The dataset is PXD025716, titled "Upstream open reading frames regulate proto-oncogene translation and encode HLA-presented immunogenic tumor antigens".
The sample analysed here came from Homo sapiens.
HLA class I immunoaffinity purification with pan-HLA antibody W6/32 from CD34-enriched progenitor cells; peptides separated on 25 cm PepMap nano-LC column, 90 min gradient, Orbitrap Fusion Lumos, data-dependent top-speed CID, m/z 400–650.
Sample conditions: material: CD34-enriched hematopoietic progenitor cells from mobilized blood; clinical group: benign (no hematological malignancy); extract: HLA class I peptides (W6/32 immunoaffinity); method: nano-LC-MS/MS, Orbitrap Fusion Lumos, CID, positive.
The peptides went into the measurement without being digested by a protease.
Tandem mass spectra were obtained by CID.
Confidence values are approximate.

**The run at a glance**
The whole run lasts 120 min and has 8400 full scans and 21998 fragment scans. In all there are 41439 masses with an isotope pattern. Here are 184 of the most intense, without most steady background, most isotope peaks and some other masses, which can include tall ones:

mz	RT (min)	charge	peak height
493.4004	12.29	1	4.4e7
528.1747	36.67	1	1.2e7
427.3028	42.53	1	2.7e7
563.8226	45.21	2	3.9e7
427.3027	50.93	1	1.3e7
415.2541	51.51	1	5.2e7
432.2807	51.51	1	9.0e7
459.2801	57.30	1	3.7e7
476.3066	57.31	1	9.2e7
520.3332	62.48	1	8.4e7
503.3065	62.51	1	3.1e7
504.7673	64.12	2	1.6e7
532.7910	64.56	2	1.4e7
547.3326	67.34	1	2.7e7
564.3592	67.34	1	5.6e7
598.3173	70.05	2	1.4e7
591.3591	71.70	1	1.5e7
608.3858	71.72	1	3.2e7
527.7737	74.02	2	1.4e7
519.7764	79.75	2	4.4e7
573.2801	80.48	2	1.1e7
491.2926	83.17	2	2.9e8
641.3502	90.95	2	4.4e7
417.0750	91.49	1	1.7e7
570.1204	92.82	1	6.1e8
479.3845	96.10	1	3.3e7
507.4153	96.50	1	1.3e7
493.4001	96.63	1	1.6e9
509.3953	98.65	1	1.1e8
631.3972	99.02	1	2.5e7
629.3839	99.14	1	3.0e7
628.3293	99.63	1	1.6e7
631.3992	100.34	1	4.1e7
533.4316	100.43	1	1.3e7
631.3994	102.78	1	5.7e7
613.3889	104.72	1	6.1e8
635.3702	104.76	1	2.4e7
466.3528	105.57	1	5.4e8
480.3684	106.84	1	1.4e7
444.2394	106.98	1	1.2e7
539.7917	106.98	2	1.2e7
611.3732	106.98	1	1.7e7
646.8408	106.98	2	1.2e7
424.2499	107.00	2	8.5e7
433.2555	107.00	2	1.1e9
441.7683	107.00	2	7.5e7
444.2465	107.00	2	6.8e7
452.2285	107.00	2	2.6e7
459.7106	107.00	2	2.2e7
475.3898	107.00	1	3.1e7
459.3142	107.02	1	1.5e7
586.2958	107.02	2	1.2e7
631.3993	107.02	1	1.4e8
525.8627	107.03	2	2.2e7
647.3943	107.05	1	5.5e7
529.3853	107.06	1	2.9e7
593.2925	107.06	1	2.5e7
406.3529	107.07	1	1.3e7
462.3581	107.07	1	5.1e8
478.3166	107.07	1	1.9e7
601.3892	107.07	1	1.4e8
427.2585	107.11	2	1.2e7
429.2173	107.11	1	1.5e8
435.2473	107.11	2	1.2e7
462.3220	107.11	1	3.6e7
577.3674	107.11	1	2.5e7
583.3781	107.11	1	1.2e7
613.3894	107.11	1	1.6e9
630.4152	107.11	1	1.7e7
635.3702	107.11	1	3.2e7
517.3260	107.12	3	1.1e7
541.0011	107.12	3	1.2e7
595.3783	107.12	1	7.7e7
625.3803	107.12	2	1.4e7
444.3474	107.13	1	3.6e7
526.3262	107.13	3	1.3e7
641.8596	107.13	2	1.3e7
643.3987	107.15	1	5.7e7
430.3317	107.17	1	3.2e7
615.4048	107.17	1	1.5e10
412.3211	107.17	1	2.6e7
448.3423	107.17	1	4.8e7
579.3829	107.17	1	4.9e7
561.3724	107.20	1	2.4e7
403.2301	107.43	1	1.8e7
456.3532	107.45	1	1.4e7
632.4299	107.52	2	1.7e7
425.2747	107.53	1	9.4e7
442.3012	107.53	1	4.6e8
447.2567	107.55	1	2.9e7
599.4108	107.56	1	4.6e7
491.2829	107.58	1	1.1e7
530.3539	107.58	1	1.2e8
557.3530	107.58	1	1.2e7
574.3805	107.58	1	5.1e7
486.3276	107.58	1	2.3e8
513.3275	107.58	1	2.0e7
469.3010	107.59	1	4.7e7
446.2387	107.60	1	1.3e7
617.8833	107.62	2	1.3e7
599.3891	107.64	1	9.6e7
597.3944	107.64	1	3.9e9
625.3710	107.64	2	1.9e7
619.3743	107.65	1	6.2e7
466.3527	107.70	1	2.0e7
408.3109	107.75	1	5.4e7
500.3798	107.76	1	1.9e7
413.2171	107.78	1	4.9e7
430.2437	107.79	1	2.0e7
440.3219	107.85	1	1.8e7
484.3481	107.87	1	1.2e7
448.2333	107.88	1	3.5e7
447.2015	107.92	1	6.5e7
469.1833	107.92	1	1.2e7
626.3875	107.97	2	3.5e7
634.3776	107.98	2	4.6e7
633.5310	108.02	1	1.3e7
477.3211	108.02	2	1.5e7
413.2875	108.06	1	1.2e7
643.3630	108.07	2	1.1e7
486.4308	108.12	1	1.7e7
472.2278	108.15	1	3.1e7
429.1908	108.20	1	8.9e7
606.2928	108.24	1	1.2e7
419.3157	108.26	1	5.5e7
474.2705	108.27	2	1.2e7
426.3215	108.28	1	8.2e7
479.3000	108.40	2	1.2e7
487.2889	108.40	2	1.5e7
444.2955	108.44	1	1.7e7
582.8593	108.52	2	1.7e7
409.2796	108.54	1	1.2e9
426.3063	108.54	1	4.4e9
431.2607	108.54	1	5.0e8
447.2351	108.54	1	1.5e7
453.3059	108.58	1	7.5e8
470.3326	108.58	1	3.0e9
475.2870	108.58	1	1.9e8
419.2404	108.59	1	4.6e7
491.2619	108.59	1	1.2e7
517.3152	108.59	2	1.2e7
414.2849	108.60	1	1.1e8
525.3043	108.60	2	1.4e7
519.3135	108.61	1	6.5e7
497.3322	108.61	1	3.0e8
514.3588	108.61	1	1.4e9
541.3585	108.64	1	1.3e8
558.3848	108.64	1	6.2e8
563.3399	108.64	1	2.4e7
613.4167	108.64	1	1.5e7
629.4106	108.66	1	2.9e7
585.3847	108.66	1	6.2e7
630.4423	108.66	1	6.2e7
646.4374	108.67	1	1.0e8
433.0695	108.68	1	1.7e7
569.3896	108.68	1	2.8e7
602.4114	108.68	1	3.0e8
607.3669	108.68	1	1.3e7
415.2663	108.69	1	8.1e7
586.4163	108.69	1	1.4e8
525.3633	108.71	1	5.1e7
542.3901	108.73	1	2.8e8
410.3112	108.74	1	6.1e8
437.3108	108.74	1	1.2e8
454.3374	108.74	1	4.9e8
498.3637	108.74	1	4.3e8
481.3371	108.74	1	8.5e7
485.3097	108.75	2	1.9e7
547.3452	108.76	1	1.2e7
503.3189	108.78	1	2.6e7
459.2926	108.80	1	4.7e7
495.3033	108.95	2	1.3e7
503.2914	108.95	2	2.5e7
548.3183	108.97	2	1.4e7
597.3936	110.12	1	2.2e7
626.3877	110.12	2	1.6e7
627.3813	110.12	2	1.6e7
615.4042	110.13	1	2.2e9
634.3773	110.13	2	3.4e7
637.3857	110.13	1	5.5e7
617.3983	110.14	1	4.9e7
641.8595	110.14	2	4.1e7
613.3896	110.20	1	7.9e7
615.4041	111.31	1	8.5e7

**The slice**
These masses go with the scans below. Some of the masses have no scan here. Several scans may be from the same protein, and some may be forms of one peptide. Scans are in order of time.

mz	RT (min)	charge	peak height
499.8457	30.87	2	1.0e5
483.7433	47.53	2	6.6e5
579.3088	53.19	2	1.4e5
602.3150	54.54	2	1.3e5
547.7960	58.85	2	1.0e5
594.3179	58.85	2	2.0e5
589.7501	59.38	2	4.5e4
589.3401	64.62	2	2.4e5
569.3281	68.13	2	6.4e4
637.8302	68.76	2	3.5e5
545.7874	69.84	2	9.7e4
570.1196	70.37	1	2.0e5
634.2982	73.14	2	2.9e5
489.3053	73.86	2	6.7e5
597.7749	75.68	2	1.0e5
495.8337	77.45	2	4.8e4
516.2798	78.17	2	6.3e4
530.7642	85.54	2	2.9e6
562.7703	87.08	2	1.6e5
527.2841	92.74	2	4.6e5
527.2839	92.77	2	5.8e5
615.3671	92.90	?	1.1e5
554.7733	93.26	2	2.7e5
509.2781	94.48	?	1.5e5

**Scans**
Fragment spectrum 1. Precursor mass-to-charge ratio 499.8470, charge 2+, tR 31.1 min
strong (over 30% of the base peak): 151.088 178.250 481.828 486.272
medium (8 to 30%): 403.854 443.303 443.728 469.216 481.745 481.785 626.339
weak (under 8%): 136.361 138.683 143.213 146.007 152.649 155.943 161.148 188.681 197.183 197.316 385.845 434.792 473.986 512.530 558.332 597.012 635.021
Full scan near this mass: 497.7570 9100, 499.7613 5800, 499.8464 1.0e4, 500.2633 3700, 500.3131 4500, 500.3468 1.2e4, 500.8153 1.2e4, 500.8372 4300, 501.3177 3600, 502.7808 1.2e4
Putative IDs: unidentified

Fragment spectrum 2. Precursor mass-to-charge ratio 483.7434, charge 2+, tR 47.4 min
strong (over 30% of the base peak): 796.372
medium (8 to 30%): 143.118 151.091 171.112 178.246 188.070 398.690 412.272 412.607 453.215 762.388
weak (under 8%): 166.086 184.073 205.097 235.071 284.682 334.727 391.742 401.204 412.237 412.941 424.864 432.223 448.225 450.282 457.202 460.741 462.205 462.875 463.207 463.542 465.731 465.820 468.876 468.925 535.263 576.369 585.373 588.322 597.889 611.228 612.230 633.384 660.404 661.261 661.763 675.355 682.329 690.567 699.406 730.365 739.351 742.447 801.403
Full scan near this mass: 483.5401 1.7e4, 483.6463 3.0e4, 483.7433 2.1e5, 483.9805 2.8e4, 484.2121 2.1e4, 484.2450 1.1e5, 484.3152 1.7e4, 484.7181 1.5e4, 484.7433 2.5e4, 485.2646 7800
Putative IDs:
1. AVGGFRSSW - confident
Peak labels: y1 (205.097), y4 (535.263), y5 (682.329), y6 (739.351), y7 (796.372), y7(2+) (398.690), y8(2+) (448.225), b2 (171.112), b5 (432.223), b6 (588.322), b7 (675.355), b8 (762.388), a2 (143.118)

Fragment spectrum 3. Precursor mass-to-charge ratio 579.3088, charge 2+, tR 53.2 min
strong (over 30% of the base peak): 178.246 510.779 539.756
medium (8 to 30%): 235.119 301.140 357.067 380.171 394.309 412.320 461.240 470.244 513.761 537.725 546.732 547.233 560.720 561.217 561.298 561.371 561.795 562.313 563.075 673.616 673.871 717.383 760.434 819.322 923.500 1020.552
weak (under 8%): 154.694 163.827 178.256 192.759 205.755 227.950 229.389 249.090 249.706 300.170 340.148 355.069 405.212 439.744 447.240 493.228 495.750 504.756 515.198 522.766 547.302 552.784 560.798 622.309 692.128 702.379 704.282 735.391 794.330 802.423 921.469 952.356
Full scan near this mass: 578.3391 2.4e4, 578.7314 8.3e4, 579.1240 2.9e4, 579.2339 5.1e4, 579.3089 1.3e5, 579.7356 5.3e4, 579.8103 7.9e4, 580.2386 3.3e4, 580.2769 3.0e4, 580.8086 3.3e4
Putative IDs:
1. HPYNKLWSL - probable
Peak labels: y3 (405.212), y6 (760.434), y7 (923.500), y8 (1020.552), y8(2+) (510.779), b2 (235.119), b7(2+) (470.244), b8(2+) (513.761), b3-18 (380.171), b5-18 (622.309), b6-18 (735.391), b7-18 (921.469), b7-18(2+) (461.240), b8-18(2+) (504.756), int(PYNKLW) (802.423)

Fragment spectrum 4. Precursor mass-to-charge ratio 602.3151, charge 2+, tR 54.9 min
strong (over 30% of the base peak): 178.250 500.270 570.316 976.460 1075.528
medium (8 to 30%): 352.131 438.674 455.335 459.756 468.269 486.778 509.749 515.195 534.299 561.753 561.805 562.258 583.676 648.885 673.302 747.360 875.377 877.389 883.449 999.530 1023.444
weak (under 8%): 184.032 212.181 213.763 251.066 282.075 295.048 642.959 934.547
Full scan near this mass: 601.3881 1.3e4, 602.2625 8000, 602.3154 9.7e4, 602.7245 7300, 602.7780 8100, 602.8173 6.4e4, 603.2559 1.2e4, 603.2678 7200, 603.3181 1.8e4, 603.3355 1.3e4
Putative IDs:
1. KVVKFSYM(ox)W - confident
Peak labels: y2 (352.131), y3 (515.195), y6 (877.389), y7 (976.460), y8 (1075.528), b4 (455.335), b8 (999.530), b8(2+) (500.270), p-64(2+) (570.316)

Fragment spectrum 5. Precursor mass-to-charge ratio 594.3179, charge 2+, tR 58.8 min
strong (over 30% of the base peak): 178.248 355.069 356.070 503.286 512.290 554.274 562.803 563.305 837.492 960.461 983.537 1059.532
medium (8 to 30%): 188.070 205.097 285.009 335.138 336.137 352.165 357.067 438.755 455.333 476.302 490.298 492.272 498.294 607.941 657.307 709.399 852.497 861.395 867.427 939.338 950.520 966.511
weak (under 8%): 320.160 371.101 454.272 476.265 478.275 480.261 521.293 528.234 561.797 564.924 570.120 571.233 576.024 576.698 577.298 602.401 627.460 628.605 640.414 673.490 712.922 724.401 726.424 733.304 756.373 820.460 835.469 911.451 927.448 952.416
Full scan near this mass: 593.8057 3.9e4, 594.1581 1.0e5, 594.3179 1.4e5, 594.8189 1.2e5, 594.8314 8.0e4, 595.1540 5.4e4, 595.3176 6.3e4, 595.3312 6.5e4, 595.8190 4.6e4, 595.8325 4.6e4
Compared with scan 4, this peptide measures about 15.99 Da lighter. Shared peaks include that scan's b4. Shifted by that mass, divided by the ion's charge: scan 4's b8 to 983.537, b8(2+) to 492.272, y2 to 336.137, y6 to 861.395, y7 to 960.461.
Putative IDs:
1. KVVKFSYMW - confident
Peak labels: y1 (205.097), y2 (336.137), y5 (733.304), y6 (861.395), y7 (960.461), y8 (1059.532), b4 (455.333), b5 (602.401), b7 (852.497), b8 (983.537), b8(2+) (492.272), b7-17 (835.469), b8-17 (966.511)

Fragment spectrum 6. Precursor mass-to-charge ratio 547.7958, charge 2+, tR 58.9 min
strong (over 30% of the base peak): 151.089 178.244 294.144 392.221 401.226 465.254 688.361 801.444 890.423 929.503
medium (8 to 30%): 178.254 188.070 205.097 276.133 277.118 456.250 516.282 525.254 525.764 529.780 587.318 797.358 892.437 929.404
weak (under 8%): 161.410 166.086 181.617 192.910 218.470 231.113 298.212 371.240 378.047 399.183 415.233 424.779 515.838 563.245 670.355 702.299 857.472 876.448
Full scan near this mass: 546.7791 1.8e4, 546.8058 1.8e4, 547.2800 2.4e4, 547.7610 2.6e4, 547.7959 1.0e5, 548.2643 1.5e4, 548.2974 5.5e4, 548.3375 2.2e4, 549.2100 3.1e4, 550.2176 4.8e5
Putative IDs:
1. RTLDTTLQF - confident
Peak labels: y1 (166.086), y2 (294.144), b3 (371.240), b5 (587.318), b6 (688.361), b7 (801.444), b7(2+) (401.226), b8 (929.503), b8(2+) (465.254), y2-18 (276.133), y2-17 (277.118), b6-18 (670.355), b7-18(2+) (392.221), b8-18(2+) (456.250)

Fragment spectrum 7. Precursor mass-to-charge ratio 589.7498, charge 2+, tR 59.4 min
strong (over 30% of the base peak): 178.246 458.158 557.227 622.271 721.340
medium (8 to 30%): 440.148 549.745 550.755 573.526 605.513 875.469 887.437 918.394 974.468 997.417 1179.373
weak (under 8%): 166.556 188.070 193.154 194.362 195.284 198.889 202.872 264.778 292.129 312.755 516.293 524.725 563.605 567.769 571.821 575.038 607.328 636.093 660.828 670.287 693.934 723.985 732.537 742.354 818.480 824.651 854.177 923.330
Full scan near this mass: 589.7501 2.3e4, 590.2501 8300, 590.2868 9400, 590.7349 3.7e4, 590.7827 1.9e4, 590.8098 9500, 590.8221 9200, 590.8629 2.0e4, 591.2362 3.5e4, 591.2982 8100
Putative IDs:
1. YSEEIVEM(ox)Y - probable
Peak labels: y3 (458.158), y4 (557.227), b5 (622.271), b6 (721.340), b8 (997.417), y3-18 (440.148)

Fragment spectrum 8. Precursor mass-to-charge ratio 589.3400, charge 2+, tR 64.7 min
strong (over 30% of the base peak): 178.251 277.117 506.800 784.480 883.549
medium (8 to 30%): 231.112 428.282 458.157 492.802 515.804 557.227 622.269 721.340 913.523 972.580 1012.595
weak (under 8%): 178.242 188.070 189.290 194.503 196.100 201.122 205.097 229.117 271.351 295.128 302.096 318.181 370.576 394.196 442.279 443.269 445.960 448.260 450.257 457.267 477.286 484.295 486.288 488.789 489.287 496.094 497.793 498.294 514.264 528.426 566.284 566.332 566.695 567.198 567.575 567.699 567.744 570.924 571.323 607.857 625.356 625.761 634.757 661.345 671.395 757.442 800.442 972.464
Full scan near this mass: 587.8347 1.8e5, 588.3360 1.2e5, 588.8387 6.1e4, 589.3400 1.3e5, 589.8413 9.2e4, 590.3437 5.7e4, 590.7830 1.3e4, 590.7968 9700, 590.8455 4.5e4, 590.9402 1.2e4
Putative IDs:
1. KRVTWIVEF - confident
Peak labels: y2 (295.128), y3 (394.196), b5 (671.395), b6 (784.480), b7 (883.549), b7(2+) (442.279), b8 (1012.595), b8(2+) (506.800), y2-18 (277.117), b8-18(2+) (497.793), int(VT) (201.122), int(VE) (229.117), b8-18(2+) isotope (498.294)
Probably mixed in: YSEEIVEM(ox)Y (2+), giving y3 (458.157), y4 (557.227), b5 (622.269), b6 (721.340)

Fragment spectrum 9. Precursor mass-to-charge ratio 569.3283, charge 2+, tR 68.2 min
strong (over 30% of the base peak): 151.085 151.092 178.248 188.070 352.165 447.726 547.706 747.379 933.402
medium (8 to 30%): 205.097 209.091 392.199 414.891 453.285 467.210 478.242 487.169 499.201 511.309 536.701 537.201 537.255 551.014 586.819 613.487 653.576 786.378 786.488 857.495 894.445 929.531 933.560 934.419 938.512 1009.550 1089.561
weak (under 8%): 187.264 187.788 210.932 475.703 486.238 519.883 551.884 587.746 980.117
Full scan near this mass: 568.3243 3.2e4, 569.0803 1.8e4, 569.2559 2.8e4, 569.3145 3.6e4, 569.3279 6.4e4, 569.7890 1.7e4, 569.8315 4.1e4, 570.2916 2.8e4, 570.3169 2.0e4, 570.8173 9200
Putative IDs:
1. KALKMTIFW - probable
Peak labels: y1 (205.097), y2 (352.165), y7 (938.512), y8 (1009.550), b7 (786.488), b8 (933.560)

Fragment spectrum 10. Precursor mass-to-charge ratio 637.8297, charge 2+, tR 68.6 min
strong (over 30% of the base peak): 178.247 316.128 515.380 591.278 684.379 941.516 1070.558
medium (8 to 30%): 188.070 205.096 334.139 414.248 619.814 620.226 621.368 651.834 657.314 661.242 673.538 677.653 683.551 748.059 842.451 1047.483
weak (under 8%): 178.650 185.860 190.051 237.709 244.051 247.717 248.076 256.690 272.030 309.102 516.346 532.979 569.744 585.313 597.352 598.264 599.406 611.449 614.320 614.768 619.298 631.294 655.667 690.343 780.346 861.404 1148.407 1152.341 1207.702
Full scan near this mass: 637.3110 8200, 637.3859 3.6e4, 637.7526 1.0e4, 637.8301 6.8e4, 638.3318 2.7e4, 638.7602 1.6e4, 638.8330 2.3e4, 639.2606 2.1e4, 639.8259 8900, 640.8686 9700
Putative IDs:
1. KVWGNVGTVEW - confident
Peak labels: y1 (205.096), y2 (334.139), y5 (591.278), y6 (690.343), y8 (861.404), y9 (1047.483), b3 (414.248), b5 (585.313), b6 (684.379), b8 (842.451), b9 (941.516), b10 (1070.558), y2-18 (316.128)

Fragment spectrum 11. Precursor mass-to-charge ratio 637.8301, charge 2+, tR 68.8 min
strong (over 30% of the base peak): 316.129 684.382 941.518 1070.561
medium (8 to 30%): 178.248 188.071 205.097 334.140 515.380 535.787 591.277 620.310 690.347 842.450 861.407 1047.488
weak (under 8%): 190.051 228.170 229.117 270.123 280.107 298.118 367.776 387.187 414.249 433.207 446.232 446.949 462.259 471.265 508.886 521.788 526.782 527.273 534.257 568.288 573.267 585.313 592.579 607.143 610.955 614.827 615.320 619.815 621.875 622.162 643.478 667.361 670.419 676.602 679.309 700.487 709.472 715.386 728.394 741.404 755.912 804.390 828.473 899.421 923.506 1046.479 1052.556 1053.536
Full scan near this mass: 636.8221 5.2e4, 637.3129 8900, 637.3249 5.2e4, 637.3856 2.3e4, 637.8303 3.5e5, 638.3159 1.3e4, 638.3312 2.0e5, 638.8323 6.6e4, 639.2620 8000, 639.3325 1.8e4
Same precursor as scan 10 and at about the same time. Shared peaks include scan 10's b9, b10, y1, y2, y5, y6, y8 and y9.
Putative IDs:
1. KVWGNVGTVEW - confident
Peak labels: y1 (205.097), y2 (334.140), y3 (433.207), y4 (534.257), y5 (591.277), y6 (690.347), y7 (804.390), y8 (861.407), y9 (1047.488), b2 (228.170), b3 (414.249), b5 (585.313), b6 (684.382), b7 (741.404), b8 (842.450), b9 (941.518), b10 (1070.561), b10(2+) (535.787), y2-18 (316.129), y5-18 (573.267), b5-17 (568.288), b6-17 (667.361), b9-18 (923.506), b9-18(2+) (462.259), b10-18 (1052.556), b10-17 (1053.536), b10-18(2+) (526.782), b10-17(2+) (527.273), int(VE) (229.117), int(GTVE) (387.187)

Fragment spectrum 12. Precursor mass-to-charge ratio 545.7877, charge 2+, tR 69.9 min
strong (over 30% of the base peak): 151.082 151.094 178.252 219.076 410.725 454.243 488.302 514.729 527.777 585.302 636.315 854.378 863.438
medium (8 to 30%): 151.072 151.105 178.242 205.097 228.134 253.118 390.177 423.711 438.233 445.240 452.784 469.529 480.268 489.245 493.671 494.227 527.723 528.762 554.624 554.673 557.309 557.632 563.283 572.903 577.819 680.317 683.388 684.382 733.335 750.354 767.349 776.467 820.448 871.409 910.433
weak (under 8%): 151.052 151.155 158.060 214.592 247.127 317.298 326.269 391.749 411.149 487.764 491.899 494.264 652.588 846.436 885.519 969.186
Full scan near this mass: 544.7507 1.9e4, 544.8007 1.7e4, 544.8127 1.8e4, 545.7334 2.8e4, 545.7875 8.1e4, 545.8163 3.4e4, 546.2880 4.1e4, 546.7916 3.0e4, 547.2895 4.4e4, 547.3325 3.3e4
Putative IDs:
1. QVLNFVHSF - confident
Peak labels: y2 (253.118), y3 (390.177), y4 (489.245), y5 (636.315), y6 (750.354), y7 (863.438), b2 (228.134), y6-17 (733.335), y7-17(2+) (423.711), b4-17 (438.233), b5-17 (585.302), b6-18 (683.388), b7-18 (820.448), b7-18(2+) (410.725), b8-18(2+) (454.243)

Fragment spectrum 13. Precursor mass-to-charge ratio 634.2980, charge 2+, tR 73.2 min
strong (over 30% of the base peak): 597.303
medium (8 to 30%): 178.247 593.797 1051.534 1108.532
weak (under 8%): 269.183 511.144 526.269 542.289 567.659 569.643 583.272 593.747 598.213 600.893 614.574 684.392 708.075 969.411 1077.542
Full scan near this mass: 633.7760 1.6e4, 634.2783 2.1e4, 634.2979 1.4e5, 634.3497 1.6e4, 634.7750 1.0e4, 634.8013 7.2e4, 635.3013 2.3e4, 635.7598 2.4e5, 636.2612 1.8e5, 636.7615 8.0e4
Putative IDs: not identified

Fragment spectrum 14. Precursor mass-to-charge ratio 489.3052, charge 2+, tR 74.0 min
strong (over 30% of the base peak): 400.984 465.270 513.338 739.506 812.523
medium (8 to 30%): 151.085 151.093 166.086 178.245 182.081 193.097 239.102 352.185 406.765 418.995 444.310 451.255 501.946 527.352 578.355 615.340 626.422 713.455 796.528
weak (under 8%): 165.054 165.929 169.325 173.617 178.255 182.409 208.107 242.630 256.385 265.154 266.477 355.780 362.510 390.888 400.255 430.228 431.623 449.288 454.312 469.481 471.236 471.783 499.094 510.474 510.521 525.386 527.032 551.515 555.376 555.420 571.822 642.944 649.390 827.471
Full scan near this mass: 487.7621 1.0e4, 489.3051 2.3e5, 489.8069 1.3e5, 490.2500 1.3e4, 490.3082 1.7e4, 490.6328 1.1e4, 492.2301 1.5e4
Putative IDs:
1. KSLALLLGY - confident
Peak labels: y1 (182.081), y2 (239.102), y3 (352.185), y4 (465.270), y5 (578.355), y6 (649.390), b4 (400.255), b5 (513.338), b6 (626.422), b7 (739.506), b8 (796.528)

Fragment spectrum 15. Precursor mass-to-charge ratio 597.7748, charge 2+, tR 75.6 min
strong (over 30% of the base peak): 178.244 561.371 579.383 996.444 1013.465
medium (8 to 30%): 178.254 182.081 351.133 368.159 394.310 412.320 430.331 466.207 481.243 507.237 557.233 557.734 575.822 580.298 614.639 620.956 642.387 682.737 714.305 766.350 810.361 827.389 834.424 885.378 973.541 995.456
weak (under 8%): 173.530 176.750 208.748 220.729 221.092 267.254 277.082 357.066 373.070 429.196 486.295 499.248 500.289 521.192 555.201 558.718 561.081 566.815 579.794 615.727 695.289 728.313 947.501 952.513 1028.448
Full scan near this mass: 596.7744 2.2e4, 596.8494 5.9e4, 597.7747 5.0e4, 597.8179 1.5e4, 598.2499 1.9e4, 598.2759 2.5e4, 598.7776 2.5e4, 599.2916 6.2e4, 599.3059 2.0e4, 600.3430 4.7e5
Putative IDs:
1. ALDENGNLWY - probable
Peak labels: y1 (182.081), y2 (368.159), y3 (481.243), y6 (766.350), b4 (429.196), b7 (714.305), b8 (827.389), b9 (1013.465), b8-17 (810.361), b9-18 (995.456), b9-17 (996.444)

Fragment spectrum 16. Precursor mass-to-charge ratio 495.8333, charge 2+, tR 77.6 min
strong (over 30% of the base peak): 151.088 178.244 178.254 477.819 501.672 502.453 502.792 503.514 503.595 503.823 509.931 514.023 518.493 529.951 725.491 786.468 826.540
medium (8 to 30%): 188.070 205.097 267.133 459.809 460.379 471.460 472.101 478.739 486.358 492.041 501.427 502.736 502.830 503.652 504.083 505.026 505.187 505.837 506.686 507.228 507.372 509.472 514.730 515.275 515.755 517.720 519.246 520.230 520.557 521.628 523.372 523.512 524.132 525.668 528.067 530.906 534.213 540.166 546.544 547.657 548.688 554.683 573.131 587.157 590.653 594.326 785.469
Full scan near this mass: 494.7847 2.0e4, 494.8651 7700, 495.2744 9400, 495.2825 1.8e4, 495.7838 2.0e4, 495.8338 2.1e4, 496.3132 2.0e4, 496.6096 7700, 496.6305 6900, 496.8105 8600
Putative IDs: unidentified

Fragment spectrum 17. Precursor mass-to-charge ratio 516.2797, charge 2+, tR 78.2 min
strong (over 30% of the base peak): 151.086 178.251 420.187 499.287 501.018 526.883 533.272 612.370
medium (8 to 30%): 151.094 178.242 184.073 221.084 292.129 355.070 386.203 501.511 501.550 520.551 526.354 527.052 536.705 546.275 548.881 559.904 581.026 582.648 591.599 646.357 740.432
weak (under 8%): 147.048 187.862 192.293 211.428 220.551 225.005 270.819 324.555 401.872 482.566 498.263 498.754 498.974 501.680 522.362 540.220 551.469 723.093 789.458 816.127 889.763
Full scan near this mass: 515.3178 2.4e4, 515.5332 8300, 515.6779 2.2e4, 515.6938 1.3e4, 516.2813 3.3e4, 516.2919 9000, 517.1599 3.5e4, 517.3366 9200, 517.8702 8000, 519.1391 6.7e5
Putative IDs:
1. NSAIIIQSW - confident
Peak labels: y2 (292.129), y3 (420.187), y4 (533.272), y5 (646.357), b4 (386.203), b5 (499.287), b6 (612.370), b7 (740.432), b2-18 (184.073)

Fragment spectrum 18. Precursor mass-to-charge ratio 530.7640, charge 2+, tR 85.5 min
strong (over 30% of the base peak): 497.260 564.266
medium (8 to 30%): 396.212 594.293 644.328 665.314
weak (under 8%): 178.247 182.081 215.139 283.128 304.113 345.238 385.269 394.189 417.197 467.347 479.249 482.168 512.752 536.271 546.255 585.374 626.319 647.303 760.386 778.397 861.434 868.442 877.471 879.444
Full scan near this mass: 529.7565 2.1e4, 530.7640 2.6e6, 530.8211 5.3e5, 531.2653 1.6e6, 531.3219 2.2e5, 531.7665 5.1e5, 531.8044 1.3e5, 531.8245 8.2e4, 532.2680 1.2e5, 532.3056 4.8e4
Putative IDs:
1. SSELFTLTY - confident
Peak labels: y1 (182.081), y2 (283.128), y3 (396.212), y4 (497.260), y5 (644.328), b3 (304.113), b4 (417.197), b5 (564.266), b6 (665.314), b7 (778.397), b8 (879.444), y4-18 (479.249), y5-18 (626.319), y7-18 (868.442), b5-18 (546.255), b6-18 (647.303), b7-18 (760.386), b8-18 (861.434), a5 (536.271), int(TL) (215.139)

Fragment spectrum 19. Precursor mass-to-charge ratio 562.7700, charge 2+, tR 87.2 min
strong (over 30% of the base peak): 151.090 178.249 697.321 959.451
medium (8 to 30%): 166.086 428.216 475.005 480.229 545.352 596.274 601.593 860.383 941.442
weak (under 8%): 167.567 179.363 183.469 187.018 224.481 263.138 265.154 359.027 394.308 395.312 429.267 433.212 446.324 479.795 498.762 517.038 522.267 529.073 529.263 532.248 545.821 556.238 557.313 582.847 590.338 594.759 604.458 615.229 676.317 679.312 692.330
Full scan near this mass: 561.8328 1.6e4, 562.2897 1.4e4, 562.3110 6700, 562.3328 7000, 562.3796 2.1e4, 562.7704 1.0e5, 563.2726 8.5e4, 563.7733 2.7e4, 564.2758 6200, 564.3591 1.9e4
Putative IDs:
1. ATLM(ox)YTYVF - confident
Peak labels: y1 (166.086), y2 (265.154), y3 (428.216), y4 (529.263), y5 (692.330), b4 (433.212), b5 (596.274), b6 (697.321), b7 (860.383), b8 (959.451), b6-18 (679.312), b8-18 (941.442), int(YV) (263.138)

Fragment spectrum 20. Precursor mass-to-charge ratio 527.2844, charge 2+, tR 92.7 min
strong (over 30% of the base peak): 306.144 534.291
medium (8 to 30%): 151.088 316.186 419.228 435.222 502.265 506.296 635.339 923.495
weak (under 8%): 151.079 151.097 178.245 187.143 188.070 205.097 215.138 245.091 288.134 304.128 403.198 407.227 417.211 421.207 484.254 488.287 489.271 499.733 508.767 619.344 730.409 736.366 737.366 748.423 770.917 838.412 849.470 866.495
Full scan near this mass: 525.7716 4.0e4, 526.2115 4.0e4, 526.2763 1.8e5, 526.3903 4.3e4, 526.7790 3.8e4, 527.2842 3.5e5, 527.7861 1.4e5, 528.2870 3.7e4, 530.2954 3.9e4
Putative IDs:
1. GTYIVTITW - confident
Peak labels: y1 (205.097), y2 (306.144), y3 (419.228), y5 (619.344), b4 (435.222), b5 (534.291), b6 (635.339), b7 (748.423), b8 (849.470), y2-18 (288.134), y4-18 (502.265), b3-18 (304.128), b4-18 (417.211), b7-18 (730.409), a4 (407.227), a5 (506.296), int(TI-28) (187.143), int(TI) (215.138), int(TIT) (316.186)

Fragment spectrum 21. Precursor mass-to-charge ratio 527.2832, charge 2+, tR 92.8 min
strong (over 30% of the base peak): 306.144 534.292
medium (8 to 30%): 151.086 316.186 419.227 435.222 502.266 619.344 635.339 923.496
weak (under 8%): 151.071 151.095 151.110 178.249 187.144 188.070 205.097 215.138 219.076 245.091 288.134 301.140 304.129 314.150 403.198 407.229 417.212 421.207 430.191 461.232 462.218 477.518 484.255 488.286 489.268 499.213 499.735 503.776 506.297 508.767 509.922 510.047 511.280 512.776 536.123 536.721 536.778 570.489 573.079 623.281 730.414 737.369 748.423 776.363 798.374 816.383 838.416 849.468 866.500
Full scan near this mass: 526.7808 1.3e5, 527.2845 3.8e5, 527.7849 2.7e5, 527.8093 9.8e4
Same precursor as scan 20 and at about the same time. Shared peaks include scan 20's b5, b6, b7, b8, y1, y2, y3 and y5.
Putative IDs:
1. GTYIVTITW - confident
Peak labels: y1 (205.097), y2 (306.144), y3 (419.227), y5 (619.344), b4 (435.222), b5 (534.292), b6 (635.339), b7 (748.423), b8 (849.468), y2-18 (288.134), y4-18 (502.266), b3-18 (304.129), b4-18 (417.212), b7-18 (730.414), a4 (407.229), a5 (506.297), int(TI-28) (187.144), int(TI) (215.138), int(TIT) (316.186)

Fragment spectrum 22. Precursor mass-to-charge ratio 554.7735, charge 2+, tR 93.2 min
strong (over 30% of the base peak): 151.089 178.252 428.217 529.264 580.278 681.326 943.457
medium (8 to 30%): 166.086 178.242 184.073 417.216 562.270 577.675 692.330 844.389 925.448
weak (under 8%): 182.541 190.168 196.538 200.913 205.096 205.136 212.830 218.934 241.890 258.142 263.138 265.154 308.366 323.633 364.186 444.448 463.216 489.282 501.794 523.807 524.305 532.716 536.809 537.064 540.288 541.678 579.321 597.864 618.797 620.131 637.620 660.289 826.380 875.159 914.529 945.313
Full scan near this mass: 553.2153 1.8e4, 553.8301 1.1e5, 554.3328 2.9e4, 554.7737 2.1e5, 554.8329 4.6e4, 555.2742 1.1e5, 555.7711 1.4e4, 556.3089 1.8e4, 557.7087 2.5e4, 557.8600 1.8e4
Relative to scan 19, the neutral mass is about 15.99 Da lighter. Recurring here: scan 19's y1, y2, y3, y4 and y5. Shifted by that mass: scan 19's b4 to 417.216, b5 to 580.278, b6 to 681.326, b7 to 844.389, b8 to 943.457.
Putative IDs:
1. ATLMYTYVF - confident
Peak labels: y1 (166.086), y2 (265.154), y3 (428.217), y4 (529.264), y5 (692.330), b4 (417.216), b5 (580.278), b6 (681.326), b7 (844.389), b8 (943.457), b5-18 (562.270), b7-18 (826.380), b8-18 (925.448), int(YV) (263.138), int(TYV) (364.186)

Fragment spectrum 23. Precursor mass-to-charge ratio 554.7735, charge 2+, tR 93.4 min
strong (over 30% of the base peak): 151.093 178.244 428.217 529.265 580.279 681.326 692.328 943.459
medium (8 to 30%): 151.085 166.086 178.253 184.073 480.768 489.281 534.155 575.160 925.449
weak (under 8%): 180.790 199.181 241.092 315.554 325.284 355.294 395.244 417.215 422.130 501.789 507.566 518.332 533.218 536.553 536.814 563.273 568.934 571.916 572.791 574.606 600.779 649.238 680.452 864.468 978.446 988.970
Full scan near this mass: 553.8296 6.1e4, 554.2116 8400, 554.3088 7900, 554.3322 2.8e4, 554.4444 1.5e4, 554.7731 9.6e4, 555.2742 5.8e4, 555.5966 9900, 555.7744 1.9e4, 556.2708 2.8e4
The same precursor as scan 22 and at about the same time. Recurring here: scan 22's b4, b5, b6, b8, y1, y3, y4 and y5.
Putative IDs:
1. ATLMYTYVF - confident
Peak labels: y1 (166.086), y3 (428.217), y4 (529.265), y5 (692.328), b4 (417.215), b5 (580.279), b6 (681.326), b8 (943.459), b8-18 (925.449)

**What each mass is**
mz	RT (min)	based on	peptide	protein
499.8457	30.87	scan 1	unknown	-
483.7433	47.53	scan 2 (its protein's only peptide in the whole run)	AVGGFRSSW	SPNS3 (rests on one peptide)
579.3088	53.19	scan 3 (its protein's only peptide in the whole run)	HPYNKLWSL	DENND1A (rests on one peptide)
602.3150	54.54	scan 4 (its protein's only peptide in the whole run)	KVVKFSYM(ox)W	SPOP (or a close relative) (rests on one peptide)
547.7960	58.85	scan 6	RTLDTTLQF	VAV3
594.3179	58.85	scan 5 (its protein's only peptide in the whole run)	KVVKFSYMW	SPOP (or a close relative) (rests on one peptide)
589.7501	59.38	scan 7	YSEEIVEM(ox)Y	MYH9
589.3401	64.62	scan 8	KRVTWIVEF	TMX2
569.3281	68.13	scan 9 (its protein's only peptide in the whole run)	KALKMTIFW	CLPTM1L (rests on one peptide)
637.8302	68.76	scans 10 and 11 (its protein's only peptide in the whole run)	KVWGNVGTVEW	SYNCRIP (rests on one peptide)
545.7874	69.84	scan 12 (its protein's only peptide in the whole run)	QVLNFVHSF	FAM91A1 (rests on one peptide)
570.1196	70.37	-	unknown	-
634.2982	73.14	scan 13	unknown	-
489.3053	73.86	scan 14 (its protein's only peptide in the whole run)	KSLALLLGY	MORF4L2 (rests on one peptide)
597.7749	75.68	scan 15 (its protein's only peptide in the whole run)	ALDENGNLWY	TECPR1 (rests on one peptide)
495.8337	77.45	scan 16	unknown	-
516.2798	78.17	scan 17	NSAIIIQSW	ASPM
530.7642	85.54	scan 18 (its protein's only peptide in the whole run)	SSELFTLTY	TRAPPC3 (rests on one peptide)
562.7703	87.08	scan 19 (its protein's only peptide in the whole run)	ATLM(ox)YTYVF	ARIH1 (rests on one peptide)
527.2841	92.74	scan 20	GTYIVTITW	FLNA
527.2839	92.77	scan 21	GTYIVTITW	FLNA
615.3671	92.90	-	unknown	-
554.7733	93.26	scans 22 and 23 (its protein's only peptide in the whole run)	ATLMYTYVF	ARIH1 (rests on one peptide)
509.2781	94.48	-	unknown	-